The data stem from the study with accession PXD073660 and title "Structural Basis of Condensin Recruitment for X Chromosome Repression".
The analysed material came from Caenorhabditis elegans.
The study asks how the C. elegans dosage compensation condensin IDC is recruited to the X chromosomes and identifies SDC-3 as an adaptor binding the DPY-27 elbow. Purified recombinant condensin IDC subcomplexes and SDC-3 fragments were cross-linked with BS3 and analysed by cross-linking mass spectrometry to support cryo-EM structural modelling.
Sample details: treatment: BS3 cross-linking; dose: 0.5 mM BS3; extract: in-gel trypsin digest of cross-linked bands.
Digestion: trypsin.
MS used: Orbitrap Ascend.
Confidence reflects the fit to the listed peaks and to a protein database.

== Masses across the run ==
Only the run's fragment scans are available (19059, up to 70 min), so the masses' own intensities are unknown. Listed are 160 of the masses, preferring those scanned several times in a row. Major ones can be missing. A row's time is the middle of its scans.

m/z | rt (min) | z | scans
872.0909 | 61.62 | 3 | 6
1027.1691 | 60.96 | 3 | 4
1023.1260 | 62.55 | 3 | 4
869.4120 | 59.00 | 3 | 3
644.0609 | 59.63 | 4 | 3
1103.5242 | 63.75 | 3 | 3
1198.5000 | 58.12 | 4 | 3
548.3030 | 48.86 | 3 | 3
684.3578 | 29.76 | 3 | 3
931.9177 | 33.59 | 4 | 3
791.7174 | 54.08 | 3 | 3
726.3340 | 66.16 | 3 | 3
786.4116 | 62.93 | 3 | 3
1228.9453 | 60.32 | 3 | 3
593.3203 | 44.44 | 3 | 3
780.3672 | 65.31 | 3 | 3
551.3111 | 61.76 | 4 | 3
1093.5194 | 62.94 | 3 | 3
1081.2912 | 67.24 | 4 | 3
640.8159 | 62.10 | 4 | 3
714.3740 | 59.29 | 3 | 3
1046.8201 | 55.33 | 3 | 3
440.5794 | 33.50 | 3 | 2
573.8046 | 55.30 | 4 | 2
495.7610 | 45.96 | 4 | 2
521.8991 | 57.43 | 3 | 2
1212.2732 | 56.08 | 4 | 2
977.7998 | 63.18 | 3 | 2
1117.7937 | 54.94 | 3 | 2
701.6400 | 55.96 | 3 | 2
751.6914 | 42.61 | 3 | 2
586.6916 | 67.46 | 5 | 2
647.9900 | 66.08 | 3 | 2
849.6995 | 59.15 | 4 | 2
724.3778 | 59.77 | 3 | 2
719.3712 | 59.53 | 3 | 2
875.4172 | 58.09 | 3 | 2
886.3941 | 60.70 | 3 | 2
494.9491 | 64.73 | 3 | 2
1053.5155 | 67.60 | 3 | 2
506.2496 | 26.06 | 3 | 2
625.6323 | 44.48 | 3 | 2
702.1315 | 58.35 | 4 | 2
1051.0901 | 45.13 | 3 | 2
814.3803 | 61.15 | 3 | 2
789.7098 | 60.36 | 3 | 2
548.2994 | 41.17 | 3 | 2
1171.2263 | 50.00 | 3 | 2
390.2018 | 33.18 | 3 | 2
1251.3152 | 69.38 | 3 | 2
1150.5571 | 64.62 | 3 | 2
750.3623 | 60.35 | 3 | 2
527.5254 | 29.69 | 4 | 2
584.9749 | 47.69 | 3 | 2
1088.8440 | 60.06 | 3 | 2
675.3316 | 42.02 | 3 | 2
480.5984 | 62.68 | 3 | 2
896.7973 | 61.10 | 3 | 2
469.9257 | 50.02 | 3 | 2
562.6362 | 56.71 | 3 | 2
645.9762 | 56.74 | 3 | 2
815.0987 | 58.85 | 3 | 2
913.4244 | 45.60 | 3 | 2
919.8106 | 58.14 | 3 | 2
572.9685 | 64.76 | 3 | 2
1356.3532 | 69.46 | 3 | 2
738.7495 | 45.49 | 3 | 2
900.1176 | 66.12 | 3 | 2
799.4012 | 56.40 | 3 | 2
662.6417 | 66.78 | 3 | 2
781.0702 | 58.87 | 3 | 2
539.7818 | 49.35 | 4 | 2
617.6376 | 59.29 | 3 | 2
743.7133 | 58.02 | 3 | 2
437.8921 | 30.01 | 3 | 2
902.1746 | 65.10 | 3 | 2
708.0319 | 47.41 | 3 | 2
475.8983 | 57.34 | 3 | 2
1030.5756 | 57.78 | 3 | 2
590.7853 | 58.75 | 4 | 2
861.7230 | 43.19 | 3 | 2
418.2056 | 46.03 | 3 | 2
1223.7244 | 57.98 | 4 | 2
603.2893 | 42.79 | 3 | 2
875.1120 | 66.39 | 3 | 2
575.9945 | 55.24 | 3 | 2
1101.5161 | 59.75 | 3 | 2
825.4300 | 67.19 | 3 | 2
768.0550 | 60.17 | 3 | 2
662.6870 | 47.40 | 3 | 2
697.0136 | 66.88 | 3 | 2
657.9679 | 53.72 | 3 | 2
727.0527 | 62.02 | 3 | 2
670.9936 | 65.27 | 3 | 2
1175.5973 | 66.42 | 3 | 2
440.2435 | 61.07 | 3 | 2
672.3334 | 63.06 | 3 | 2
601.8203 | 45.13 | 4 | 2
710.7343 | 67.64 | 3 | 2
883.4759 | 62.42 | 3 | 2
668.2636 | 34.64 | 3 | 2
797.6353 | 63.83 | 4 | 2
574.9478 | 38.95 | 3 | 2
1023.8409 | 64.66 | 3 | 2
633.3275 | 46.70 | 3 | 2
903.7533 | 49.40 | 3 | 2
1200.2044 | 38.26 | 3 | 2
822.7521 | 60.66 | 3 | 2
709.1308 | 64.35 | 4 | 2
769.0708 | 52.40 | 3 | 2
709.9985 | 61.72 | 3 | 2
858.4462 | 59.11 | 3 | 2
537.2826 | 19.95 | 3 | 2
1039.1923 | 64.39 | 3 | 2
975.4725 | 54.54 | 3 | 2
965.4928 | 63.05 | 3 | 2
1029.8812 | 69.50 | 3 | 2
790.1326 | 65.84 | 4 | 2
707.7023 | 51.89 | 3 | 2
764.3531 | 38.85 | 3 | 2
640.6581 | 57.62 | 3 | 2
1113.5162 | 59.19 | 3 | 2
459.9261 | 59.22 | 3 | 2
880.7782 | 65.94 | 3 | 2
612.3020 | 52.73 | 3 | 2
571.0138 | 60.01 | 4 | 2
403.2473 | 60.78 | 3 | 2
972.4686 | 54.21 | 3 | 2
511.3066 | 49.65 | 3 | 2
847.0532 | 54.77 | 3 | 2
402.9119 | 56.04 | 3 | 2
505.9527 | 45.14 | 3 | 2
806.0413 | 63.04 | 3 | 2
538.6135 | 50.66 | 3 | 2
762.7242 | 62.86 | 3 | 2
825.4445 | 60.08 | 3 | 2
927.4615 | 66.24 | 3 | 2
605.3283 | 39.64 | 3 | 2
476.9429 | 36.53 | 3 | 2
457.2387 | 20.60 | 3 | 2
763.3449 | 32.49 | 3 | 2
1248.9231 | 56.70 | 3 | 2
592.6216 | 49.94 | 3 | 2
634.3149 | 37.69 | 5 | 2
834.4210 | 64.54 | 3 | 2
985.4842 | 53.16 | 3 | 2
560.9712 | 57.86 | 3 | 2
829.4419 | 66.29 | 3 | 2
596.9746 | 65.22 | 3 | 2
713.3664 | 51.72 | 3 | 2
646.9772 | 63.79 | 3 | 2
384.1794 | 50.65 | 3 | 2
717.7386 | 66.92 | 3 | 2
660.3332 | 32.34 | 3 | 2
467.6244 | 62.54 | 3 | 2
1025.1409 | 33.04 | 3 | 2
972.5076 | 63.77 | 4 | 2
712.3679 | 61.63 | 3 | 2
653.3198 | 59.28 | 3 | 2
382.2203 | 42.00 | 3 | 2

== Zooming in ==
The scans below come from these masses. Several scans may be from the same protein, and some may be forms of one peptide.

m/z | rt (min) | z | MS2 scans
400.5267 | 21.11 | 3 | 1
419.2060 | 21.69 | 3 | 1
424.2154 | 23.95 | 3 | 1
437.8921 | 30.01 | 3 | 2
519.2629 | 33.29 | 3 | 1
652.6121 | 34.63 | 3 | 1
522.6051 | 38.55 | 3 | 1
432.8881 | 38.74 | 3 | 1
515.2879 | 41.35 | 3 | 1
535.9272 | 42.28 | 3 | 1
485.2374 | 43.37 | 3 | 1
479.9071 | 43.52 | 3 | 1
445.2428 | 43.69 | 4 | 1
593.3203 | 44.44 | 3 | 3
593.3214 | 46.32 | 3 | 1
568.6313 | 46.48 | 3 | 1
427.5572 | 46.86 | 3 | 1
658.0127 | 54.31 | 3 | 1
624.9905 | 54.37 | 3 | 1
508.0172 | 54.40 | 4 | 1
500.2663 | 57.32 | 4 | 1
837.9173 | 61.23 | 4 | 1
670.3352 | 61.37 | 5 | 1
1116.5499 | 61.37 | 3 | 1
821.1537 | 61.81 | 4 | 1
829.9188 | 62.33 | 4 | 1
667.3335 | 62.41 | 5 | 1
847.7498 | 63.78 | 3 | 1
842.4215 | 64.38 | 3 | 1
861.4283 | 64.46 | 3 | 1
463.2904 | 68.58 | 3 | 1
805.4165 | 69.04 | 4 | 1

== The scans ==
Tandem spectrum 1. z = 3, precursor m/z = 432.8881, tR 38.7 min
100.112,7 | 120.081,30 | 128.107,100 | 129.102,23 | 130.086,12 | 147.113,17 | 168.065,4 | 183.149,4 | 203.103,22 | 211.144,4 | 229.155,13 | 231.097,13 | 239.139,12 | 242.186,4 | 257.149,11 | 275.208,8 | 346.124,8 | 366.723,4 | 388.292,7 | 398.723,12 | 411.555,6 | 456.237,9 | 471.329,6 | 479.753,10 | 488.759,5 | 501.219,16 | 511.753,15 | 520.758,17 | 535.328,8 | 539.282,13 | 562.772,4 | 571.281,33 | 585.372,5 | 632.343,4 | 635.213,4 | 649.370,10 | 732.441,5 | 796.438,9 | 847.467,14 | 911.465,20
Explained peaks: 147.113 (y1 +K) | 275.208 (y2 +K) | 388.292 (y3 +L) | 535.328 (y4 +M(ox)) | 649.370 (y5 +N) | 796.438 (y6 +F) | 398.723 (y6++) | 911.465 (y7 +D) | 456.237 (y7++) | 520.758 (y8++ +E) | 571.281 (y9++ +T) | 257.149 (b2 +(ac)-IT) | 501.219 (b4 +ED) | 129.102 (y1-H2O) | 130.086 (y1-NH3) | 471.329 (y4-CH4SO) | 585.372 (y5-CH4SO) | 632.343 (y5-NH3) | 732.441 (y6-CH4SO) | 366.723 (y6-CH4SO++) | 847.467 (y7-CH4SO) | 488.759 (y8-CH4SO++) | 511.753 (y8-H2O++) | 539.282 (y9-CH4SO++) | 562.772 (y9-NH3++) | 239.139 (b2-H2O) | 128.107 (a1) | 229.155 (a2) | 411.555 (parent-CH4SO+++) | 203.103 (int TE-CO) | 231.097 (int TE) | 242.186 (int LK) | 346.124 (int TED) | 120.081 (Imm-F)
Match: (ac)-ITEDFNM(ox)LKK (90%)
Source protein: Mitotic chromosome and X-chromosome-associated protein mix-1 (mix-1, Q09591)

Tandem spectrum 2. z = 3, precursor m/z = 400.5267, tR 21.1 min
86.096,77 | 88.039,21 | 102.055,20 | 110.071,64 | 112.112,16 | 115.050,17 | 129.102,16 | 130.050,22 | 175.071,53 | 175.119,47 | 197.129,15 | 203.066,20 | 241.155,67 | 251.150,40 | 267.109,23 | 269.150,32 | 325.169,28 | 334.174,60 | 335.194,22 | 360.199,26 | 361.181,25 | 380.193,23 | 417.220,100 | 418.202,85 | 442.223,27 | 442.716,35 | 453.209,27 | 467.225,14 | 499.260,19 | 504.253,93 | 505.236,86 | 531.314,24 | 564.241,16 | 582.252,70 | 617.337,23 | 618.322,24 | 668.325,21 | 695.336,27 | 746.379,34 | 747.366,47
Explained peaks: 175.119 (y1 +R) | 361.181 (y3 +GQ(deam)) | 418.202 (y4 +G) | 505.236 (y5 +S) | 618.322 (y6 +L) | 747.366 (y7 +E) | 442.716 (y8++ +H) | 499.260 (y9++ +L) | 203.066 (b2 +DS) | 453.209 (b4 +LH) | 582.252 (b5 +E) | 695.336 (b6 +L) | 564.241 (b5-H2O) | 88.039 (a1) | 175.071 (a2) | 115.050 (int GG) | 251.150 (int LH) | 267.109 (int HE) | 380.193 (int LHE) | 467.225 (int SLHE) | 86.096 (Imm-L/I) | 102.055 (Imm-E) | 110.071 (Imm-H)
Match: DSLHELSGGQ(deam)R (90%)
Source protein: Mitotic chromosome and X-chromosome-associated protein mix-1 (mix-1, Q09591)

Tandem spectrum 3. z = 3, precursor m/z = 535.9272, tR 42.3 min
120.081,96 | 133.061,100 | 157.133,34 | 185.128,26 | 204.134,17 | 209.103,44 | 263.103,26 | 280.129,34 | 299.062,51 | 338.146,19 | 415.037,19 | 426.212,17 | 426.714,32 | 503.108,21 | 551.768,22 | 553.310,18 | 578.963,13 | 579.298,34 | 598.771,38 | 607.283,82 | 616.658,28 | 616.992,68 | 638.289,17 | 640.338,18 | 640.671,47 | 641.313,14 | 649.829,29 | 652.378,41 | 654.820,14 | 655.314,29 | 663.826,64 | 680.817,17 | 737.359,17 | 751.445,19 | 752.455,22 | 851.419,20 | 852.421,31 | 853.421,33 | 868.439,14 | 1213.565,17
Explained peaks: 133.061 (y1 +N) | 280.129 (y2 +F) | 209.103 (b2 +AH) | 338.146 (b3 +E) | 638.289 (b6 +SVN) | 1213.565 (b11) | 607.283 (b11++) | 663.826 (b12++ +I) | 737.359 (b13++ +F) | 263.103 (y2-NH3) | 598.771 (b11-NH3++) | 654.820 (b12-H2O++) | 655.314 (b12-NH3++) | 120.081 (Imm-F)
Match: AHESVNKDFGQIFN (90%)
Source protein: Mitotic chromosome and X-chromosome-associated protein mix-1 (mix-1, Q09591)

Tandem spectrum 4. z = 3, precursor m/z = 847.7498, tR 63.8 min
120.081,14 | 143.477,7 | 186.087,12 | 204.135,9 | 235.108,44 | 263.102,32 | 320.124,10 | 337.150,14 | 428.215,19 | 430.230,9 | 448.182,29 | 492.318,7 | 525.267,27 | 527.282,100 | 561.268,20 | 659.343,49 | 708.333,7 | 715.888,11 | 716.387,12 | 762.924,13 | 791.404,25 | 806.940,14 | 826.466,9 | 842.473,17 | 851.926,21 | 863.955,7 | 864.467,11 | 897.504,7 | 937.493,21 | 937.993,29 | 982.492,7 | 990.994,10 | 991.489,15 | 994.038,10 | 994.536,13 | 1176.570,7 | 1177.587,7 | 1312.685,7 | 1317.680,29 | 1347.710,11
Explained peaks: -
Match: no peptide assigned

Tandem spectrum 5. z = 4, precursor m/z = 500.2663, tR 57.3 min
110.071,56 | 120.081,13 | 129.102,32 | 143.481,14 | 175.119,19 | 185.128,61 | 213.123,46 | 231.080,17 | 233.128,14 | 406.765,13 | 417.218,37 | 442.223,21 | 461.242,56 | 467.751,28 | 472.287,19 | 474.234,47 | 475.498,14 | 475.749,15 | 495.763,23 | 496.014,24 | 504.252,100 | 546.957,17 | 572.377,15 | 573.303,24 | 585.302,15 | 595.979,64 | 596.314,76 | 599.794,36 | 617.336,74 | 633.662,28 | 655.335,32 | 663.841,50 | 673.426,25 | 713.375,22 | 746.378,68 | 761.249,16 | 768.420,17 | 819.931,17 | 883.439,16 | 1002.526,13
Explained peaks: 175.119 (y1 +R) | 504.252 (y5) | 617.336 (y6 +L) | 746.378 (y7 +E) | 883.439 (y8 +H) | 442.223 (y8++) | 599.794 (y11++ +DSL) | 663.841 (y12++ +K) | 713.375 (y13++ +V) | 595.979 (y17+++) | 213.123 (b2 +(+26)-VS) | 474.234 (b5 +FGG) | 573.303 (b6 +V) | 1002.526 (b10) | 461.242 (b13+++ +LHE) | 819.931 (b16++ +LSG) | 546.957 (b16+++) | 185.128 (a2) | 495.763 (parent-H2O++++) | 496.014 (parent-NH3++++) | 110.071 (Imm-H) | 120.081 (Imm-F) | 596.314 (y17+++ 13C)
Match: (+26)-VSFGGVVKDSLHELSGGQR (85%)
Source protein: Mitotic chromosome and X-chromosome-associated protein mix-1 (mix-1, Q09591)

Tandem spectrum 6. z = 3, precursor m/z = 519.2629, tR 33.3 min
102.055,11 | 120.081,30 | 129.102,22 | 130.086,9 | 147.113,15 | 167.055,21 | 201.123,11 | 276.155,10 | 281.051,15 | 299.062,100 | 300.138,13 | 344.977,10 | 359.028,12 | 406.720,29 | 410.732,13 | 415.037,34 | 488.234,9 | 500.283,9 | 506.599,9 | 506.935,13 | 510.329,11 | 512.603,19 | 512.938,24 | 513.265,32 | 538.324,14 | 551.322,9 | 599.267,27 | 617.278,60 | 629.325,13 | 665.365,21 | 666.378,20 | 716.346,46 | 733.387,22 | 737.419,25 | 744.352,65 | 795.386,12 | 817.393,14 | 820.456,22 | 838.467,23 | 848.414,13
Explained peaks: 147.113 (y1 +K) | 551.322 (y4 +M(diox)LK) | 665.365 (y5 +N) | 406.720 (y6++ +F) | 500.283 (b4) | 629.325 (b5 +E) | 744.352 (b6 +D) | 129.102 (y1-H2O) | 130.086 (y1-NH3) | 102.055 (a1) | 513.265 (parent-H2O+++) | 120.081 (Imm-F)
Match: ERITEDFNM(diox)LKK (85%)
Source protein: Mitotic chromosome and X-chromosome-associated protein mix-1 (mix-1, Q09591)

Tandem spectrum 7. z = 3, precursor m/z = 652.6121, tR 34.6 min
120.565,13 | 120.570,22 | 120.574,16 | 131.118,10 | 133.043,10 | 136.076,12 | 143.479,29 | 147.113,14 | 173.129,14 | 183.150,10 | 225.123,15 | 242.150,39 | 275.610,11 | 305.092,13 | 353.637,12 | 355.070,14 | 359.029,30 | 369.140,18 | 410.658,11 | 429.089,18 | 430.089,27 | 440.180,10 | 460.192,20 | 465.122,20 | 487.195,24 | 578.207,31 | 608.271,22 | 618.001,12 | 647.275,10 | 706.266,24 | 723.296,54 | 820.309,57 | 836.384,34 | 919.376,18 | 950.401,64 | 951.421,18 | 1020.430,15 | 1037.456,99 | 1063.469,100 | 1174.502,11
Explained peaks: 147.113 (y1 +K) | 608.271 (y5) | 723.296 (y6 +D) | 836.384 (y7 +L) | 1037.456 (y9 +SN) | 305.092 (b2 +(cam)-SC(cam)) | 465.122 (b3 +C(cam)) | 578.207 (b4 +I) | 706.266 (b5 +Q) | 820.309 (b6 +N) | 919.376 (b7 +V) | 353.637 (y6-NH3++) | 1020.430 (y9-NH3) | 242.150 (int IQ) | 133.043 (Imm-C(cam))
Match: (cam)-SC(cam)C(cam)IQNVSNLDTC(cam)EAK (85%)
Source protein: Mitotic chromosome and X-chromosome-associated protein mix-1 (mix-1, Q09591)

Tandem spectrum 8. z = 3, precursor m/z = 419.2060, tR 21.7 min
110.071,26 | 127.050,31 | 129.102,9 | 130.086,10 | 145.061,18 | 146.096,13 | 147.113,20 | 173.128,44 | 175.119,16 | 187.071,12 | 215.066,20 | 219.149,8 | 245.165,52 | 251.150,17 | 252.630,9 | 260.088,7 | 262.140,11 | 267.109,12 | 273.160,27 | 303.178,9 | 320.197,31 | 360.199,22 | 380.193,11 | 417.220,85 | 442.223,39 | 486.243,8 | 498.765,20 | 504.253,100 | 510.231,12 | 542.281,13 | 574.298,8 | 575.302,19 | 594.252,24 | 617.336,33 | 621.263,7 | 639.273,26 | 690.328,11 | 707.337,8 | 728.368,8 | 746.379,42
Relative to scan 5, this peptide measures about 742.44 Da lighter. The peaks in common include scan 5's y1, y5, y6, y7 and y8++. Shifted by that mass: scan 5's b10 to 260.088 (b2 here).
Explained peaks: 175.119 (y1 +R) | 303.178 (y2 +Q) | 360.199 (y3 +G) | 417.220 (y4 +G) | 504.253 (y5 +S) | 252.630 (y5++) | 617.336 (y6 +L) | 746.379 (y7 +E) | 442.223 (y8++ +H) | 498.765 (y9++ +L) | 542.281 (y10++ +S) | 260.088 (b2 +(cam)-DS) | 510.231 (b4 +LH) | 639.273 (b5 +E) | 486.243 (y5-H2O) | 728.368 (y7-H2O) | 621.263 (b5-H2O) | 145.061 (a1) | 251.150 (int LH) | 267.109 (int HE) | 380.193 (int LHE) | 110.071 (Imm-H)
Match: (cam)-DSLHELSGGQR (80%) / D(cam)SLHELSGGQR (10%)
Source protein: Mitotic chromosome and X-chromosome-associated protein mix-1 (mix-1, Q09591)

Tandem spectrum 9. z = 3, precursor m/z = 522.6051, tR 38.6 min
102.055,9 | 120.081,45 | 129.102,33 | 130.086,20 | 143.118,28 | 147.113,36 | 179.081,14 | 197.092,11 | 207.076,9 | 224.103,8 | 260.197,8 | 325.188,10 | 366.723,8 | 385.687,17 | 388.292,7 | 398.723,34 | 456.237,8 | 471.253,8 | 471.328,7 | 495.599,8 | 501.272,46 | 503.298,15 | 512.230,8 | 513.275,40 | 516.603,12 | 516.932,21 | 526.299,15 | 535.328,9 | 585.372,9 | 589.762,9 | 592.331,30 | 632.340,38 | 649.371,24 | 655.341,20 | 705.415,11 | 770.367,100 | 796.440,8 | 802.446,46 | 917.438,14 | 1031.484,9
Against scan 1, the neutral mass is about 269.15 Da heavier. Recurring here: scan 1's y1, y3, y4, y5, y6, y6++ and y7++. Shifted by that mass: scan 1's b2 to 526.299 (b4 here), b4 to 770.367 (b6 here).
Explained peaks: 147.113 (y1 +K) | 388.292 (y3 +LK) | 535.328 (y4 +M(ox)) | 649.371 (y5 +N) | 325.188 (y5++) | 796.440 (y6 +F) | 398.723 (y6++) | 456.237 (y7++ +D) | 526.299 (b4) | 655.341 (b5 +E) | 770.367 (b6 +D) | 385.687 (b6++) | 917.438 (b7 +F) | 1031.484 (b8 +N) | 589.762 (b9++ +M(ox)) | 129.102 (y1-H2O) | 130.086 (y1-NH3) | 471.328 (y4-CH4SO) | 585.372 (y5-CH4SO) | 632.340 (y5-NH3) | 366.723 (y6-CH4SO++) | 501.272 (parent-CH4SO+++) | 516.603 (parent-H2O+++) | 516.932 (parent-NH3+++) | 102.055 (Imm-E) | 120.081 (Imm-F)
Match: (+26)-ERITEDFNM(ox)LKK (65%)
Source protein: Mitotic chromosome and X-chromosome-associated protein mix-1 (mix-1, Q09591), if the peptide is right

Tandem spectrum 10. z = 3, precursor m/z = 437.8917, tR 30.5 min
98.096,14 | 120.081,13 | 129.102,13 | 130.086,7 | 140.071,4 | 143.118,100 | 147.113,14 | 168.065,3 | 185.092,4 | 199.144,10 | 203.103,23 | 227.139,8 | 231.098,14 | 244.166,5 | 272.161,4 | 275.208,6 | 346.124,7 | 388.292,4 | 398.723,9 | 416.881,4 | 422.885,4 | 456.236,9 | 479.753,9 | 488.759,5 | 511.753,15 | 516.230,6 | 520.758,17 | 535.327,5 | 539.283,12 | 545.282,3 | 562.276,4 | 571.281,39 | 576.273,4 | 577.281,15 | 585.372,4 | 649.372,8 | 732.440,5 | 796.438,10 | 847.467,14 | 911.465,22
Against scan 1, this peptide measures about 15.01 Da heavier. Shared peaks include that scan's y4, y5, y6, y6++, y7, y7++, y8++ and y9++. Moved by the same mass: that scan's b2 to 272.161, b4 to 516.230.
Explained peaks: 147.113 (y1 +K) | 275.208 (y2 +K) | 388.292 (y3 +L) | 535.327 (y4 +M(ox)) | 649.372 (y5 +N) | 796.438 (y6 +F) | 398.723 (y6++) | 911.465 (y7 +D) | 456.236 (y7++) | 520.758 (y8++ +E) | 571.281 (y9++ +T) | 272.161 (b2 +(cam)-IT) | 516.230 (b4 +ED) | 129.102 (y1-H2O) | 130.086 (y1-NH3) | 585.372 (y5-CH4SO) | 732.440 (y6-CH4SO) | 847.467 (y7-CH4SO) | 488.759 (y8-CH4SO++) | 511.753 (y8-H2O++) | 539.283 (y9-CH4SO++) | 562.276 (y9-H2O++) | 143.118 (a1) | 244.166 (a2) | 203.103 (int TE-CO) | 231.098 (int TE) | 346.124 (int TED) | 120.081 (Imm-F)
Match: (cam)-ITEDFNM(ox)LKK (85%)
Source protein: Mitotic chromosome and X-chromosome-associated protein mix-1 (mix-1, Q09591)

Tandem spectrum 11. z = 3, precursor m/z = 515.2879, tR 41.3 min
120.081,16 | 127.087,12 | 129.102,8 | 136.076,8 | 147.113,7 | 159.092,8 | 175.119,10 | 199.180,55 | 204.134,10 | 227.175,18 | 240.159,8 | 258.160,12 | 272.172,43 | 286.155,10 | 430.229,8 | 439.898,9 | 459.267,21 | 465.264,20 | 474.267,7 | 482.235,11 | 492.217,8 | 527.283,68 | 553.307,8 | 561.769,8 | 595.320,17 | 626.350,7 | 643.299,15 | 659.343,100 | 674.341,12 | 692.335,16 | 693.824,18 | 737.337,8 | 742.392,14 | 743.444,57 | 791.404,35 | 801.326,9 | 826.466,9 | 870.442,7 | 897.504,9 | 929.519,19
Explained peaks: 147.113 (y1 +K) | 204.134 (y2 +G) | 430.229 (y4 +PE) | 527.283 (y5 +P) | 626.350 (y6 +V) | 826.466 (y8 +SL) | 897.504 (y9 +A) | 553.307 (y11++ +AH) | 659.343 (y13++ +PD) | 439.898 (y13+++) | 227.175 (b2 +LL) | 129.102 (y1-H2O) | 199.180 (a2) | 492.217 (int PDAHA)
Match: LLPDAHASLVPPEGK (99%)
Source protein: Mitotic chromosome and X-chromosome-associated protein mix-1 (mix-1, Q09591)

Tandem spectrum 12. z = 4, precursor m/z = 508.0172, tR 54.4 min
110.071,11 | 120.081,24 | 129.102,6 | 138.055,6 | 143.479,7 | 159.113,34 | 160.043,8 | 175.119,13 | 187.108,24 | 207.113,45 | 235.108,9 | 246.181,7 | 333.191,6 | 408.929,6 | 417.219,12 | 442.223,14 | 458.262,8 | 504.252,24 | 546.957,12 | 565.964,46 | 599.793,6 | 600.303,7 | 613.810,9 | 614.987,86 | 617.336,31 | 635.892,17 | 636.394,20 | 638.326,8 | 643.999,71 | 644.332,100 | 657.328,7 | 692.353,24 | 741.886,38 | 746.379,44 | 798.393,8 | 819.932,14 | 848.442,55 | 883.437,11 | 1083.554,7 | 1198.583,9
Compared with scan 5, the neutral mass is about 31.00 Da heavier. Recurring here: scan 5's y1, y5, y6, y7, y8, y8++ and y11++.
Explained peaks: 175.119 (y1 +R) | 417.219 (y4 +GGQ) | 504.252 (y5 +S) | 617.336 (y6 +L) | 746.379 (y7 +E) | 883.437 (y8 +H) | 442.223 (y8++) | 1083.554 (y10 +SL) | 1198.583 (y11 +D) | 599.793 (y11++) | 692.353 (y12++ +K(cam)) | 741.886 (y13++ +V) | 819.932 (y15++ +GV) | 546.957 (y15+++) | 848.442 (y16++ +G) | 565.964 (y16+++) | 614.987 (y17+++ +F) | 643.999 (y18+++ +S) | 187.108 (b2 +VS) | 159.113 (a2) | 207.113 (int SF-CO) | 235.108 (int SF) | 110.071 (Imm-H) | 120.081 (Imm-F) | 644.332 (y18+++ 13C)
Match: VSFGGVVK(cam)DSLHELSGGQR (90%)
Source protein: Mitotic chromosome and X-chromosome-associated protein mix-1 (mix-1, Q09591)

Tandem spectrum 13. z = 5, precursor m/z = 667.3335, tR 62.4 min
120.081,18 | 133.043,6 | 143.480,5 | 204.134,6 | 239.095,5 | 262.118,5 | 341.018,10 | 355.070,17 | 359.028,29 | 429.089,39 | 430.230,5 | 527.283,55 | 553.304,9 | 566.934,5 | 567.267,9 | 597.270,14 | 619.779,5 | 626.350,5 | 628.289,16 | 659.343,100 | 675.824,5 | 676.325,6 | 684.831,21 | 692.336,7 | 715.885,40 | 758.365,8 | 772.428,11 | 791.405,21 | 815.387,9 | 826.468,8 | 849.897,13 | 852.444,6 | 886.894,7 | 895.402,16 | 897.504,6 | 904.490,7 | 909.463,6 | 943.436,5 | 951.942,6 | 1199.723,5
Explained peaks: -
Match: no reliable match

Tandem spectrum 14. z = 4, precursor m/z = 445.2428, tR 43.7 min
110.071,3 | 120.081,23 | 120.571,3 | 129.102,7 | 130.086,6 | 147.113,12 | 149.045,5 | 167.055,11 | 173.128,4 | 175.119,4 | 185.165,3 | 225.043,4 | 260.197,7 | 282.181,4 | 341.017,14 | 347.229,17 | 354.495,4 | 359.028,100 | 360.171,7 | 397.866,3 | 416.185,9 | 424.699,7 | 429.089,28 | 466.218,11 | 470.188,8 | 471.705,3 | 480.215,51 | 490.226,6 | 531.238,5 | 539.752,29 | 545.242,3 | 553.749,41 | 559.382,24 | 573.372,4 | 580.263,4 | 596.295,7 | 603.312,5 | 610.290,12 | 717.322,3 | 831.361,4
Explained peaks: 147.113 (y1 +K) | 260.197 (y2 +L) | 347.229 (y3 +S) | 559.382 (y5 +IV) | 580.263 (b4) | 717.322 (b5 +H) | 831.361 (b6 +N) | 416.185 (b6++) | 480.215 (b7++ +Q) | 553.749 (b8++ +F) | 610.290 (b9++ +I) | 129.102 (y1-H2O) | 130.086 (y1-NH3) | 471.705 (b7-NH3++) | 110.071 (Imm-H) | 120.081 (Imm-F)
Match: (cam)-THFHHNQFIIVSLK (40%) / TH(cam)FHHNQFIIVSLK (15%) / THFH(cam)HNQFIIVSLK (15%)
Source protein: Mitotic chromosome and X-chromosome-associated protein mix-1 (mix-1, Q09591), if the peptide is right

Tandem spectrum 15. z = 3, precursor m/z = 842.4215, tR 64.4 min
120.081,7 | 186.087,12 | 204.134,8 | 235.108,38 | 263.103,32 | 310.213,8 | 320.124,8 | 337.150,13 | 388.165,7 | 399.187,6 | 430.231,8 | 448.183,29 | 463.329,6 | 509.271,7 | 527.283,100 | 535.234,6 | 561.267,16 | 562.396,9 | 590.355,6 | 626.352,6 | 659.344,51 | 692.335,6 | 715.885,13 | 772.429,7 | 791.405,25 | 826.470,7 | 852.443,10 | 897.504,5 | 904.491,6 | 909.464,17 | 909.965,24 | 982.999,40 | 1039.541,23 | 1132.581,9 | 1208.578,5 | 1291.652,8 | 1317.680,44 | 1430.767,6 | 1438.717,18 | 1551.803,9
Compared with scan 11, the neutral mass is about 981.40 Da heavier. Shared peaks include scan 11's y2, y4, y5, y6, y8, y9 and y13++. Shifted by that mass: scan 11's b2 to 1208.578 (b10 here).
Explained peaks: 204.134 (y2 +GK) | 430.231 (y4 +PE) | 527.283 (y5 +P) | 626.352 (y6 +V) | 826.470 (y8 +SL) | 897.504 (y9 +A) | 1317.680 (y13) | 659.344 (y13++) | 1430.767 (y14 +L) | 715.885 (y14++) | 772.429 (y15++ +L) | 852.443 (y16++ +C(cam)) | 909.464 (y17++ +N) | 982.999 (y18++ +F) | 1039.541 (y19++ +I) | 263.103 (b2 +DF) | 320.124 (b3 +G) | 448.183 (b4 +Q) | 561.267 (b5 +I) | 1208.578 (b10) | 509.271 (y5-H2O) | 235.108 (a2) | 186.087 (int GQ) | 310.213 (int LVP) | 388.165 (int NC(cam)L) | 535.234 (int IFNC(cam)) | 120.081 (Imm-F) | 909.965 (y17++ 13C)
Match: DFGQIFNC(cam)LLPDAHASLVPPEGK (99%)
Source protein: Mitotic chromosome and X-chromosome-associated protein mix-1 (mix-1, Q09591)

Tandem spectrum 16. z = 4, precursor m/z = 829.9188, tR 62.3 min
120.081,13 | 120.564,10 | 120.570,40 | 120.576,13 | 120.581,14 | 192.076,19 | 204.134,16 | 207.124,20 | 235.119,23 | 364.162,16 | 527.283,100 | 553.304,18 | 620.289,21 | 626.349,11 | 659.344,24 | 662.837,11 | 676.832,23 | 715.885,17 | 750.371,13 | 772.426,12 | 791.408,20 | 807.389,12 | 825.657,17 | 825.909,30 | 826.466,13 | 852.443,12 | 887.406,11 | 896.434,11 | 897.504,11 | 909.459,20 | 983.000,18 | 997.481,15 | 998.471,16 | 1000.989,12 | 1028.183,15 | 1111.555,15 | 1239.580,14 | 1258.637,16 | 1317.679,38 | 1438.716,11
Relative to scan 15, this peptide measures about 791.40 Da heavier. Recurring here: scan 15's y9, y13, y13++, y14++, y15++, y16++, y17++ and y18++. Shifted by that mass: scan 15's b4 to 1239.580 (b11 here).
Explained peaks: 204.134 (y2 +GK) | 527.283 (y5 +PPE) | 626.349 (y6 +V) | 826.466 (y8 +SL) | 897.504 (y9 +A) | 553.304 (y11++ +AH) | 1317.679 (y13 +PD) | 659.344 (y13++) | 715.885 (y14++ +L) | 772.426 (y15++ +L) | 852.443 (y16++ +C(cam)) | 909.459 (y17++ +N) | 983.000 (y18++ +F) | 1028.183 (y28+++) | 235.119 (b2 +(+26)-AH) | 364.162 (b3 +E) | 1239.580 (b11) | 620.289 (b11++) | 676.832 (b12++ +I) | 750.371 (b13++ +F) | 807.389 (b14++ +N) | 887.406 (b15++ +C(cam)) | 207.124 (a2) | 825.657 (parent-NH3++++) | 120.081 (Imm-F) | 825.909 (parent-NH3++++ 13C)
Match: (+26)-AHESVNKDFGQIFNC(cam)LLPDAHASLVPPEGK (85%)
Source protein: Mitotic chromosome and X-chromosome-associated protein mix-1 (mix-1, Q09591)

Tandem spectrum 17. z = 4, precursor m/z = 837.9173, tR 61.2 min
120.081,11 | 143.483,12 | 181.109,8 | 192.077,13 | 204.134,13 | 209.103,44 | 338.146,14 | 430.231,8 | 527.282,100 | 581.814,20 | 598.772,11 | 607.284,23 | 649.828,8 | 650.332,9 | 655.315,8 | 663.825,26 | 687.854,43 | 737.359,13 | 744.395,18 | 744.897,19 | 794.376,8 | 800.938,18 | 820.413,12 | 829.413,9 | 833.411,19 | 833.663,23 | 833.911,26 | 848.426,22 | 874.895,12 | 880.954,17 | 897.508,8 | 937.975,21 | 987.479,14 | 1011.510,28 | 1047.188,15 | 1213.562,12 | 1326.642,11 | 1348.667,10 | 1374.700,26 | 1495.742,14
Explained peaks: -
Match: unknown

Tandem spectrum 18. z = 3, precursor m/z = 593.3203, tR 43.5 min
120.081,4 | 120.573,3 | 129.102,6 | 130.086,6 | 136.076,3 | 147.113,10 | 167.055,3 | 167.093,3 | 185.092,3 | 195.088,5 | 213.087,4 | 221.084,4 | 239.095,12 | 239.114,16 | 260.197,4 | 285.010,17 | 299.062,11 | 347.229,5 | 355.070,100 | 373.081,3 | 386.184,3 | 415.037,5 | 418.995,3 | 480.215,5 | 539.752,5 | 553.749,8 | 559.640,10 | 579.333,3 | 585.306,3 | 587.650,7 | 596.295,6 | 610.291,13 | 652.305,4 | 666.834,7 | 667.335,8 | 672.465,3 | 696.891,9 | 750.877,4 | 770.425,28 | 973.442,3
Explained peaks: 147.113 (y1 +K) | 260.197 (y2 +L) | 347.229 (y3 +S) | 672.465 (y6 +IIV) | 696.891 (y11++) | 770.425 (y12++ +F) | 559.640 (y13+++ +H) | 239.114 (b2 +TH) | 386.184 (b3 +F) | 480.215 (b7++) | 553.749 (b8++ +F) | 610.291 (b9++ +I) | 666.834 (b10++ +I) | 129.102 (y1-H2O) | 130.086 (y1-NH3) | 750.877 (b12-H2O++) | 587.650 (parent-NH3+++) | 120.081 (Imm-F) | 667.335 (b10++ 13C)
Match: THFHH(cam)NQFIIVSLK (35%) / THFH(cam)HNQFIIVSLK (35%)
Source protein: Mitotic chromosome and X-chromosome-associated protein mix-1 (mix-1, Q09591), if the peptide is right

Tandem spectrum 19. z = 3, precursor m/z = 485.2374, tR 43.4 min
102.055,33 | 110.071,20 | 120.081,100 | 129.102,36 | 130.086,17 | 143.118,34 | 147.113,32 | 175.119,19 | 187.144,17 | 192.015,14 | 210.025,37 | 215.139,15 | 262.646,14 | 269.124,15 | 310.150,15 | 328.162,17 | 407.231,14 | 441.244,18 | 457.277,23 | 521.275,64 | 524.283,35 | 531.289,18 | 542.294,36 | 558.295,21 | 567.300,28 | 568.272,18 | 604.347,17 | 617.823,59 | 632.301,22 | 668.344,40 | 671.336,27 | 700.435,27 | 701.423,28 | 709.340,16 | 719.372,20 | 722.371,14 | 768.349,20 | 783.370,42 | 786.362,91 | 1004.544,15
Explained peaks: 147.113 (y1 +K) | 407.231 (y3 +M(ox)L) | 521.275 (y4 +N) | 668.344 (y5 +F) | 783.370 (y6 +D) | 328.162 (b2 +(ac)-ER) | 441.244 (b3 +I) | 542.294 (b4 +T) | 671.336 (b5 +E) | 786.362 (b6 +D) | 129.102 (y1-H2O) | 130.086 (y1-NH3) | 457.277 (y4-CH4SO) | 604.347 (y5-CH4SO) | 719.372 (y6-CH4SO) | 310.150 (b2-H2O) | 524.283 (b4-H2O) | 262.646 (b4-H2O++) | 768.349 (b6-H2O) | 187.144 (int IT-CO) | 215.139 (int IT) | 102.055 (Imm-E) | 120.081 (Imm-F)
Match: (ac)-ERITEDFNM(ox)LK (85%)
Source protein: Mitotic chromosome and X-chromosome-associated protein mix-1 (mix-1, Q09591)

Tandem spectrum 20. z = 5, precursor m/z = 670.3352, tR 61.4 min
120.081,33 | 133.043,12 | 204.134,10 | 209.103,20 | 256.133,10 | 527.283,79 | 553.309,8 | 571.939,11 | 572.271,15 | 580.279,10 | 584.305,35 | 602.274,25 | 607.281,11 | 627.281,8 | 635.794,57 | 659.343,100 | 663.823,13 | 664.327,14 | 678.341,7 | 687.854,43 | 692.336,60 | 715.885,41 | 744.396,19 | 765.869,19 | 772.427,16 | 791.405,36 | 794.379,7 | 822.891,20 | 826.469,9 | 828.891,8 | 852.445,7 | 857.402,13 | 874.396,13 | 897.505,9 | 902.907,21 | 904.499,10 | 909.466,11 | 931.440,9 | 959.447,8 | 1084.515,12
Explained peaks: 204.134 (y2 +GK) | 527.283 (y5 +PPE) | 826.469 (y8 +SLV) | 897.505 (y9 +A) | 553.309 (y11++ +AH) | 659.343 (y13++ +PD) | 715.885 (y14++ +L) | 772.427 (y15++ +L) | 852.445 (y16++ +C(cam)) | 909.466 (y17++ +N) | 209.103 (b2 +AH) | 635.794 (b11++) | 692.336 (b12++ +I) | 765.869 (b13++ +F) | 822.891 (b14++ +N) | 902.907 (b15++ +C(cam)) | 602.274 (b15+++) | 959.447 (b16++ +L) | 627.281 (b11-NH3++) | 120.081 (Imm-F) | 133.043 (Imm-C(cam))
Match: AHESVNK(cam)DFGQIFNC(cam)LLPDAHASLVPPEGK (20%) / AHESVNKD(cam)FGQIFNC(cam)LLPDAHASLVPPEGK (10%) / AHE(cam)SVNKDFGQIFNC(cam)LLPDAHASLVPPEGK (10%)
Source protein: Mitotic chromosome and X-chromosome-associated protein mix-1 (mix-1, Q09591), if the peptide is right

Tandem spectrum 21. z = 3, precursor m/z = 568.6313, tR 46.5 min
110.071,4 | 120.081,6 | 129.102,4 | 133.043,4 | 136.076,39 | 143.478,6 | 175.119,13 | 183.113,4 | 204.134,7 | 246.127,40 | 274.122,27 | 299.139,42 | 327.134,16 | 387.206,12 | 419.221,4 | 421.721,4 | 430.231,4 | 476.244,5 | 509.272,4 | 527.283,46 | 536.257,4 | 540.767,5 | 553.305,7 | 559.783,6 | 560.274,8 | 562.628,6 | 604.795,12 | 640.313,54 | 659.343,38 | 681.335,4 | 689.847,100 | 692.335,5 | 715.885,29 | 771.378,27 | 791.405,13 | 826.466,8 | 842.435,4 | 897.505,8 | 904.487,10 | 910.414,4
Relative to scan 11, the neutral mass is about 160.03 Da heavier. The peaks in common include scan 11's y2, y4, y5, y8, y9, y11++ and y13++. Shifted by that mass: scan 11's b2 to 387.206 (b3 here).
Explained peaks: 204.134 (y2 +GK) | 430.231 (y4 +PE) | 527.283 (y5 +P) | 826.466 (y8 +SLV) | 897.505 (y9 +A) | 553.305 (y11++ +AH) | 659.343 (y13++ +PD) | 715.885 (y14++ +L) | 274.122 (b2 +C(cam)L) | 387.206 (b3 +L) | 129.102 (y1-H2O) | 509.272 (y5-H2O) | 133.043 (a1) | 246.127 (a2) | 562.628 (parent-H2O+++) | 110.071 (Imm-H)
Match: C(cam)LLPDAHASLVPPEGK (99%)
Source protein: Mitotic chromosome and X-chromosome-associated protein mix-1 (mix-1, Q09591)

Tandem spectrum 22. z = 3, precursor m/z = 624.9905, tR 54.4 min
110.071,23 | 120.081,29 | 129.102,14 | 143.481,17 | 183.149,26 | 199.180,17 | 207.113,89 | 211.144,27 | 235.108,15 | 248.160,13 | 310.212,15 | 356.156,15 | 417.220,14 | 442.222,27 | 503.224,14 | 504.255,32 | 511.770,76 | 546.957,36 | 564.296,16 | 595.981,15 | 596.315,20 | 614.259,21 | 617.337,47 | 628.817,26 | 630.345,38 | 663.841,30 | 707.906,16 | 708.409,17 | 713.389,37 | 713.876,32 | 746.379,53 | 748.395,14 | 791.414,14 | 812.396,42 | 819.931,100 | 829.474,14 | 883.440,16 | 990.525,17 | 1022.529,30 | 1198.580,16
Against scan 12, this peptide measures about 156.09 Da lighter. Recurring here: scan 12's y4, y5, y6, y7, y8, y8++ and y11. Shifted by that mass, divided by the ion's charge: scan 12's y13++ to 663.841 (y12++ here).
Explained peaks: 417.220 (y4) | 504.255 (y5 +S) | 617.337 (y6 +L) | 746.379 (y7 +E) | 883.440 (y8 +H) | 442.222 (y8++) | 1198.580 (y11 +DSL) | 663.841 (y12++ +K) | 791.414 (y15++ +GVV) | 819.931 (y16++ +G) | 546.957 (y16+++) | 595.981 (y17+++ +F) | 235.108 (b2 +SF) | 990.525 (b10) | 564.296 (b11++ +H) | 628.817 (b12++ +E) | 207.113 (a2) | 110.071 (Imm-H) | 120.081 (Imm-F) | 596.315 (y17+++ 13C)
Match: SFGGVVKDSLHELSGGQR (99%)
Source protein: Mitotic chromosome and X-chromosome-associated protein mix-1 (mix-1, Q09591)

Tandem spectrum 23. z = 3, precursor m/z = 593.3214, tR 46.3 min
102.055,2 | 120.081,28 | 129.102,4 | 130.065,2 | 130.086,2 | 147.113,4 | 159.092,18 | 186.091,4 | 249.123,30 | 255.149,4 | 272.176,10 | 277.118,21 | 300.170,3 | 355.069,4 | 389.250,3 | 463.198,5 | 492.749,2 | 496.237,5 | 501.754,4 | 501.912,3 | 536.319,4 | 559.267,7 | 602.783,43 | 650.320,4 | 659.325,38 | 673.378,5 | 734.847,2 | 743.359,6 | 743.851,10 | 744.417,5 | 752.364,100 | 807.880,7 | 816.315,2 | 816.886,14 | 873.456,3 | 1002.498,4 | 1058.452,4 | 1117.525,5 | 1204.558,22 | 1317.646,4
Explained peaks: 147.113 (y1 +K) | 129.102 (y1-H2O) | 130.086 (y1-NH3) | 120.081 (Imm-F)
Match: THFHH(cam)NQFIIVSLK (10%) / THFH(cam)HNQFIIVSLK (10%) / TH(cam)FHHNQFIIVSLK (10%)
Source protein: Mitotic chromosome and X-chromosome-associated protein mix-1 (mix-1, Q09591), if the peptide is right

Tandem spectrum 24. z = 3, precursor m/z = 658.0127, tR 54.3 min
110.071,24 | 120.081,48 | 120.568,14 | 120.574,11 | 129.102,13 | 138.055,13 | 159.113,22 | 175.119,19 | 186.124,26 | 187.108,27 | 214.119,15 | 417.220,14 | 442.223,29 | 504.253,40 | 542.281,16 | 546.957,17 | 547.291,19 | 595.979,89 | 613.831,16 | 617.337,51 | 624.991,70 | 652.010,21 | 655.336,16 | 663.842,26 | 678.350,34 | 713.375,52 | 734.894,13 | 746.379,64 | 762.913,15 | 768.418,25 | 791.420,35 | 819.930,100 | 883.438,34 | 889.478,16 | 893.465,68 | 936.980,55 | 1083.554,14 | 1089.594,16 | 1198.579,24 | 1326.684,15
Against scan 12, the neutral mass is about 57.02 Da lighter. The peaks in common include that scan's y4, y5, y6, y7, y8, y8++, y10 and y11. Shifted by that mass, divided by the ion's charge: that scan's y12++ to 663.842, y13++ to 713.375, y15++ to 791.420, y16++ to 819.930, y16+++ to 546.957.
Explained peaks: 175.119 (y1 +R) | 417.220 (y4 +GGQ) | 504.253 (y5 +S) | 617.337 (y6 +L) | 746.379 (y7 +E) | 883.438 (y8 +H) | 442.223 (y8++) | 1083.554 (y10 +SL) | 542.281 (y10++) | 1198.579 (y11 +D) | 1326.684 (y12 +K) | 663.842 (y12++) | 713.375 (y13++ +V) | 762.913 (y14++ +V) | 791.420 (y15++ +G) | 819.930 (y16++ +G) | 546.957 (y16+++) | 893.465 (y17++ +F) | 595.979 (y17+++) | 936.980 (y18++ +S) | 624.991 (y18+++) | 187.108 (b2 +VS) | 547.291 (b6) | 889.478 (b9 +VKD) | 1089.594 (b11 +SL) | 613.831 (b12++ +H) | 678.350 (b13++ +E) | 734.894 (b14++ +L) | 159.113 (a2) | 652.010 (parent-H2O+++) | 214.119 (int GGV) | 110.071 (Imm-H) | 120.081 (Imm-F)
Match: VSFGGVVKDSLHELSGGQR (99%)
Source protein: Mitotic chromosome and X-chromosome-associated protein mix-1 (mix-1, Q09591)

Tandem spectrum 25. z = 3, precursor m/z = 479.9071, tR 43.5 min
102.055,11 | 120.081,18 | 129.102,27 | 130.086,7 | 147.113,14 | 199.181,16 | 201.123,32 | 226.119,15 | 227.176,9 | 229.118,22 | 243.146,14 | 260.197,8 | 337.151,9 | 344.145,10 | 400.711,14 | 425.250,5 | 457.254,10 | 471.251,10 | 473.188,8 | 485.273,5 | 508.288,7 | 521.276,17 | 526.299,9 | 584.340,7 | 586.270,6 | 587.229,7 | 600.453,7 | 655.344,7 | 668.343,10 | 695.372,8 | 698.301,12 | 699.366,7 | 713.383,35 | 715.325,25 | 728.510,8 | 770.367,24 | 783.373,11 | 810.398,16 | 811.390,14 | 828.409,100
Compared with scan 19, this peptide measures about 15.99 Da lighter. Recurring here: scan 19's y1, y4, y5 and y6. Shifted by that mass: scan 19's b3 to 425.250, b4 to 526.299, b5 to 655.344, b6 to 770.367.
Explained peaks: 147.113 (y1 +K) | 260.197 (y2 +L) | 521.276 (y4 +NM(ox)) | 668.343 (y5 +F) | 783.373 (y6 +D) | 425.250 (b3 +(+26)-ERI) | 526.299 (b4 +T) | 655.344 (b5 +E) | 770.367 (b6 +D) | 129.102 (y1-H2O) | 130.086 (y1-NH3) | 508.288 (b4-H2O) | 102.055 (Imm-E) | 120.081 (Imm-F)
Match: (+26)-ERITEDFNM(ox)LK (80%)
Source protein: Mitotic chromosome and X-chromosome-associated protein mix-1 (mix-1, Q09591), if the peptide is right

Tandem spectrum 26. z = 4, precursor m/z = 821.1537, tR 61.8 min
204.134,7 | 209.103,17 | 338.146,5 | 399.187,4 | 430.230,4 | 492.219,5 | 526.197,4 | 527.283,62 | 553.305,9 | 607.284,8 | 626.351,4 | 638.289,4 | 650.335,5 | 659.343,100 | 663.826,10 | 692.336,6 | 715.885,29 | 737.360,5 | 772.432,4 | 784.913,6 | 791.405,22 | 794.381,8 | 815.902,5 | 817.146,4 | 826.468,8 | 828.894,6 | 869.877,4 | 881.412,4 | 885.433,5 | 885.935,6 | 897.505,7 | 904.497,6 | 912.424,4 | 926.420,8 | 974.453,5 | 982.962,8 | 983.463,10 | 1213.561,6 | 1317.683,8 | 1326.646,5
Compared with scan 16, the neutral mass is about 35.06 Da lighter. The peaks in common include scan 16's y6, y8, y9, y11++, y13, y13++, y14++ and y15++. Shifted by that mass, divided by the ion's charge: that scan's b15++ to 869.877.
Explained peaks: 204.134 (y2 +GK) | 430.230 (y4 +PE) | 527.283 (y5 +P) | 626.351 (y6 +V) | 826.468 (y8 +SL) | 897.505 (y9 +A) | 553.305 (y11++ +AH) | 1317.683 (y13 +PD) | 659.343 (y13++) | 715.885 (y14++ +L) | 772.432 (y15++ +L) | 209.103 (b2 +AH) | 338.146 (b3 +E) | 638.289 (b6 +SVN) | 881.412 (b8 +KD) | 1213.561 (b11 +FGQ) | 607.284 (b11++) | 1326.646 (b12 +I) | 663.826 (b12++) | 737.360 (b13++ +F) | 794.381 (b14++ +N) | 869.877 (b15++ +C(triox)) | 926.420 (b16++ +L) | 982.962 (b17++ +L) | 650.335 (y13-H2O++) | 974.453 (b17-NH3++) | 492.219 (int PDAHA) | 526.197 (int IFNC(triox)) | 983.463 (b17++ 13C)
Match: AHESVNKDFGQIFNC(triox)LLPDAHASLVPPEGK (90%)
Source protein: Mitotic chromosome and X-chromosome-associated protein mix-1 (mix-1, Q09591)

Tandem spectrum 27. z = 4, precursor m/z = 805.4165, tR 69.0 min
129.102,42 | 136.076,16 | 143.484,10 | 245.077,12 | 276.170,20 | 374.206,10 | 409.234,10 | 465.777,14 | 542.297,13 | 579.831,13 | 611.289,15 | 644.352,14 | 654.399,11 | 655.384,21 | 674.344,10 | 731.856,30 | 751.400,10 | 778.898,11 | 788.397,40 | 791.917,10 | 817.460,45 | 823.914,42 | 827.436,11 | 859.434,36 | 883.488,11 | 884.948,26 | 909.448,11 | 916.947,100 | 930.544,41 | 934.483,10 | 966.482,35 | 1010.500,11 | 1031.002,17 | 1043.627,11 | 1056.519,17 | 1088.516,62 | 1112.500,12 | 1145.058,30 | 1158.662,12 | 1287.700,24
Explained peaks: 611.289 (y5) | 909.448 (y8 +ANI) | 1010.500 (y9 +T) | 674.344 (y12++ +LSH) | 731.856 (y13++ +D) | 788.397 (y14++ +L) | 823.914 (y15++ +A) | 859.434 (y16++ +A) | 916.947 (y17++ +D) | 966.482 (y18++ +V) | 1031.002 (y19++ +E) | 1088.516 (y20++ +D) | 1145.058 (y21++ +L) | 276.170 (b2 +FK) | 654.399 (b6) | 817.460 (b7 +Y) | 409.234 (b7++) | 930.544 (b8 +I) | 465.777 (b8++) | 1043.627 (b9 +L) | 1158.662 (b10 +D) | 579.831 (b10++) | 1287.700 (b11 +E) | 644.352 (b11++) | 751.400 (b13++ +VD) | 129.102 (y1-H2O) | 791.917 (y15-CH4SO++) | 827.436 (y16-CH4SO++) | 884.948 (y17-CH4SO++) | 934.483 (y18-CH4SO++) | 1056.519 (y20-CH4SO++) | 245.077 (int DE) | 374.206 (int PLY) | 542.297 (int PAPLY) | 655.384 (int PAPLYI) | 136.076 (Imm-Y)
Match: FKPAPLYILDEVDAALDLSHTANIGM(ox)M(ox)IK (99%)
Source protein: Mitotic chromosome and X-chromosome-associated protein mix-1 (mix-1, Q09591)

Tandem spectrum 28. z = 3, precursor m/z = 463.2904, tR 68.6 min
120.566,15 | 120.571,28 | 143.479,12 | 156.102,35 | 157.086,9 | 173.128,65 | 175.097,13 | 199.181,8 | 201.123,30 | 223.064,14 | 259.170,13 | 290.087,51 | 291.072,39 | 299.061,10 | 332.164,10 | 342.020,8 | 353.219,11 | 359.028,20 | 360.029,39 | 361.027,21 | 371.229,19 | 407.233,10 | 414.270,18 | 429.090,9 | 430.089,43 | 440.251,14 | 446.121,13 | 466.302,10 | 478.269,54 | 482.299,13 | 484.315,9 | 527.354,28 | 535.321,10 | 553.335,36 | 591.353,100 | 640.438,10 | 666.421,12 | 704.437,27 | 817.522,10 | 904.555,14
Explained peaks: 407.233 (y3 +M(ox)LK) | 478.269 (y4 +A) | 591.353 (y5 +L) | 704.437 (y6 +I) | 817.522 (y7 +L) | 904.555 (y8 +S) | 201.123 (b2 +SL) | 371.229 (b4 +VA) | 484.315 (b5 +L) | 414.270 (y4-CH4SO) | 527.354 (y5-CH4SO) | 640.438 (y6-CH4SO) | 353.219 (b4-H2O) | 466.302 (b5-H2O) | 553.335 (b6-H2O) | 666.421 (b7-H2O) | 173.128 (a2) | 332.164 (int LAM(ox))
Match: SLVALSLILAM(ox)LK (99%)
Source protein: Mitotic chromosome and X-chromosome-associated protein mix-1 (mix-1, Q09591)

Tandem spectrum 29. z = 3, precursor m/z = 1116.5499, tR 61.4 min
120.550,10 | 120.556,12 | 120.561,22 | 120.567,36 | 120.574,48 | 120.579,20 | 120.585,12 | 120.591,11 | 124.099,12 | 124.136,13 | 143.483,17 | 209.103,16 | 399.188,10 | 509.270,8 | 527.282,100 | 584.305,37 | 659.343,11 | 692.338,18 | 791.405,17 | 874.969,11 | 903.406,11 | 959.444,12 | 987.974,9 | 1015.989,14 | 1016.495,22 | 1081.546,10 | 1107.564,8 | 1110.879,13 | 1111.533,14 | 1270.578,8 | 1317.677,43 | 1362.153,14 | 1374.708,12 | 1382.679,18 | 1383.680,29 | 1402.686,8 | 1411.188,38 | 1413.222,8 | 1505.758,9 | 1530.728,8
Explained peaks: 527.282 (y5) | 1317.677 (y13) | 659.343 (y13++) | 1505.758 (y27++) | 209.103 (b2 +AH) | 1270.578 (b11) | 692.338 (b12++ +I) | 1530.728 (b13 +F) | 959.444 (b16++ +NC(cam)L) | 1015.989 (b17++ +L) | 1411.188 (b25++) | 509.270 (y5-H2O) | 1402.686 (b25-NH3++) | 1110.879 (parent-NH3+++) | 1016.495 (b17++ 13C)
Match: AHESVNK(cam)DFGQIFNC(cam)LLPDAHASLVPPEGK (25%) / AHESVNKD(cam)FGQIFNC(cam)LLPDAHASLVPPEGK (10%)
Source protein: Mitotic chromosome and X-chromosome-associated protein mix-1 (mix-1, Q09591), if the peptide is right

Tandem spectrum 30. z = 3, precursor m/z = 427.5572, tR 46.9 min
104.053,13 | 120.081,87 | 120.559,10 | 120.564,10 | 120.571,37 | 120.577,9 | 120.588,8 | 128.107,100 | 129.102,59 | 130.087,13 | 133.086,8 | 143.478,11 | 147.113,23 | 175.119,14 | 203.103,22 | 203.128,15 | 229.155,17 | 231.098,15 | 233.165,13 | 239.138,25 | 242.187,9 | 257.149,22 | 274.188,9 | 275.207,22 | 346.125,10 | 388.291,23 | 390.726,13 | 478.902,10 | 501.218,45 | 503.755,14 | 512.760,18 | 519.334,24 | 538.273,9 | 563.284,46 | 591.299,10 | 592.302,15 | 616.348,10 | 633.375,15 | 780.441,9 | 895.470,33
Compared with scan 1, the neutral mass is about 15.99 Da lighter. Recurring here: scan 1's b2, b4, y1, y2 and y3. Moved by the same mass, divided by the ion's charge: scan 1's y4 to 519.334, y5 to 633.375, y6 to 780.441, y6++ to 390.726, y7 to 895.470.
Explained peaks: 147.113 (y1 +K) | 275.207 (y2 +K) | 388.291 (y3 +L) | 519.334 (y4 +M) | 633.375 (y5 +N) | 780.441 (y6 +F) | 390.726 (y6++) | 895.470 (y7 +D) | 512.760 (y8++ +E) | 563.284 (y9++ +T) | 257.149 (b2 +(ac)-IT) | 501.218 (b4 +ED) | 129.102 (y1-H2O) | 130.087 (y1-NH3) | 616.348 (y5-NH3) | 503.755 (y8-H2O++) | 239.138 (b2-H2O) | 128.107 (a1) | 229.155 (a2) | 203.103 (int TE-CO) | 231.098 (int TE) | 242.187 (int LK) | 346.125 (int TED) | 104.053 (Imm-M) | 120.081 (Imm-F)
Match: (ac)-ITEDFNMLKK (90%)
Source protein: Mitotic chromosome and X-chromosome-associated protein mix-1 (mix-1, Q09591)

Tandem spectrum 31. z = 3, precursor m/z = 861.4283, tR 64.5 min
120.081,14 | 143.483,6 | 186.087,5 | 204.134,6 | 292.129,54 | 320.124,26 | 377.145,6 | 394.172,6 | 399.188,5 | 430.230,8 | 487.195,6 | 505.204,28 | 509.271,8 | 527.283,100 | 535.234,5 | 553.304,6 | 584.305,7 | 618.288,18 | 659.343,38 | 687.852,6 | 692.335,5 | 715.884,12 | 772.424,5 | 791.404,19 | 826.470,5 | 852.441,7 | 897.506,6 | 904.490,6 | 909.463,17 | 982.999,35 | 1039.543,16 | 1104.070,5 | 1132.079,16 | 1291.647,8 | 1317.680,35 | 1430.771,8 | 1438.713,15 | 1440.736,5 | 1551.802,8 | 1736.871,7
Explained peaks: 204.134 (y2 +GK) | 430.230 (y4 +PE) | 527.283 (y5 +P) | 826.470 (y8 +SLV) | 897.506 (y9 +A) | 553.304 (y11++ +AH) | 1317.680 (y13 +PD) | 659.343 (y13++) | 1430.771 (y14 +L) | 715.884 (y14++) | 772.424 (y15++ +L) | 852.441 (y16++ +C(cam)) | 909.463 (y17++ +N) | 982.999 (y18++ +F) | 1039.543 (y19++ +I) | 1132.079 (y21++ +GQ) | 320.124 (b2 +(cam)-DF) | 377.145 (b3 +G) | 505.204 (b4 +Q) | 618.288 (b5 +I) | 509.271 (y5-H2O) | 487.195 (b4-H2O) | 292.129 (a2) | 1291.647 (parent++) | 186.087 (int GQ) | 535.234 (int IFNC(cam)) | 120.081 (Imm-F)
Match: (cam)-DFGQIFNC(cam)LLPDAHASLVPPEGK (40%) / D(cam)FGQIFNC(cam)LLPDAHASLVPPEGK (35%)
Source protein: Mitotic chromosome and X-chromosome-associated protein mix-1 (mix-1, Q09591), if the peptide is right

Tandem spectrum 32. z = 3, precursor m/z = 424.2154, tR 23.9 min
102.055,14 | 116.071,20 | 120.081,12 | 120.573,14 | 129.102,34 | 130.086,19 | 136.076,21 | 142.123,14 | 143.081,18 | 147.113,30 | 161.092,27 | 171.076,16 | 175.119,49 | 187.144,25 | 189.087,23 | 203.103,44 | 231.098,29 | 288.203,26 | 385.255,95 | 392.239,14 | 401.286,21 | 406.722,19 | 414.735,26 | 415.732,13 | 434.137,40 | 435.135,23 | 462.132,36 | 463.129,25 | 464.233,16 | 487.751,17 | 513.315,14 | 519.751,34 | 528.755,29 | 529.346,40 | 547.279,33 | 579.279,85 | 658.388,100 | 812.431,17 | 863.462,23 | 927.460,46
Explained peaks: 147.113 (y1 +K) | 812.431 (y6) | 406.722 (y6++) | 927.460 (y7 +D) | 464.233 (y7++) | 528.755 (y8++ +E) | 579.279 (y9++ +T) | 129.102 (y1-H2O) | 130.086 (y1-NH3) | 519.751 (y8-H2O++) | 187.144 (a2) | 102.055 (Imm-E) | 120.081 (Imm-F)
Match: ITEDFNM(diox)LKK (90%)
Source protein: Mitotic chromosome and X-chromosome-associated protein mix-1 (mix-1, Q09591)

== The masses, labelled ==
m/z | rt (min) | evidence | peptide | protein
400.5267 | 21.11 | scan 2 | DSLHELSGGQ(deam)R | mix-1
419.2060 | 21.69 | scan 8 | (cam)-DSLHELSGGQR (site uncertain) | mix-1
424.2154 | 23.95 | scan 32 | ITEDFNM(diox)LKK | mix-1
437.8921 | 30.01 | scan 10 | (cam)-ITEDFNM(ox)LKK | mix-1
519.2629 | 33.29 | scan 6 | ERITEDFNM(diox)LKK | mix-1
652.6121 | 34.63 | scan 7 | (cam)-SC(cam)C(cam)IQNVSNLDTC(cam)EAK | mix-1
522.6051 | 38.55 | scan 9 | (+26)-ERITEDFNM(ox)LKK (uncertain) | mix-1, if the peptide is right
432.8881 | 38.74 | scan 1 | (ac)-ITEDFNM(ox)LKK | mix-1
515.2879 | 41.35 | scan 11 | LLPDAHASLVPPEGK | mix-1
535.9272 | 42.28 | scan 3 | AHESVNKDFGQIFN | mix-1
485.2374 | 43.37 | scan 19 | (ac)-ERITEDFNM(ox)LK | mix-1
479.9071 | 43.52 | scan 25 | (+26)-ERITEDFNM(ox)LK (uncertain) | mix-1, if the peptide is right
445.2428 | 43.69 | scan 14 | (cam)-THFHHNQFIIVSLK (only a guess) | mix-1, if the peptide is right
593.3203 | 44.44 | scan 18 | THFHH(cam)NQFIIVSLK (only a guess) | mix-1, if the peptide is right
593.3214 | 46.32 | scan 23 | THFHH(cam)NQFIIVSLK (only a guess) | mix-1, if the peptide is right
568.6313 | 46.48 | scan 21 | C(cam)LLPDAHASLVPPEGK | mix-1
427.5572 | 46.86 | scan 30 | (ac)-ITEDFNMLKK | mix-1
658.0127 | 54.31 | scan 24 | VSFGGVVKDSLHELSGGQR | mix-1
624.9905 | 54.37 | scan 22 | SFGGVVKDSLHELSGGQR | mix-1
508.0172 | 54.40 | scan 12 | VSFGGVVK(cam)DSLHELSGGQR | mix-1
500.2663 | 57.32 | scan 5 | (+26)-VSFGGVVKDSLHELSGGQR | mix-1
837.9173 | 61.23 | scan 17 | unknown | -
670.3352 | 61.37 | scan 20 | AHESVNK(cam)DFGQIFNC(cam)LLPDAHASLVPPEGK (only a guess) | mix-1, if the peptide is right
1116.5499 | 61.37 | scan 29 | AHESVNK(cam)DFGQIFNC(cam)LLPDAHASLVPPEGK (only a guess) | mix-1, if the peptide is right
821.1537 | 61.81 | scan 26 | AHESVNKDFGQIFNC(triox)LLPDAHASLVPPEGK | mix-1
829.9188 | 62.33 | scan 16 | (+26)-AHESVNKDFGQIFNC(cam)LLPDAHASLVPPEGK | mix-1
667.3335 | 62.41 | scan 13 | unknown | -
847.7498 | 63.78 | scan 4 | unknown | -
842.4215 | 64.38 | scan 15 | DFGQIFNC(cam)LLPDAHASLVPPEGK | mix-1
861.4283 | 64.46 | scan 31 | (cam)-DFGQIFNC(cam)LLPDAHASLVPPEGK (only a guess) | mix-1, if the peptide is right
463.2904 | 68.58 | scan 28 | SLVALSLILAM(ox)LK | mix-1
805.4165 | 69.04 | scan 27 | FKPAPLYILDEVDAALDLSHTANIGM(ox)M(ox)IK | mix-1

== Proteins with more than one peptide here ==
- Scans 1, 2, 3, 5, 6, 7, 8, 10, 11, 12, 15, 16, 19, 21, 22, 24, 26, 27, 28, 30 and 32: 14 peptides of Mitotic chromosome and X-chromosome-associated protein mix-1 (mix-1, Q09591). These scans cover residues 997-1012, 1021-1032, 1048-1077 and 1087-1147 of its 1244 residues. Scans 9, 14, 18, 20, 23, 25, 29 and 31 may belong here too.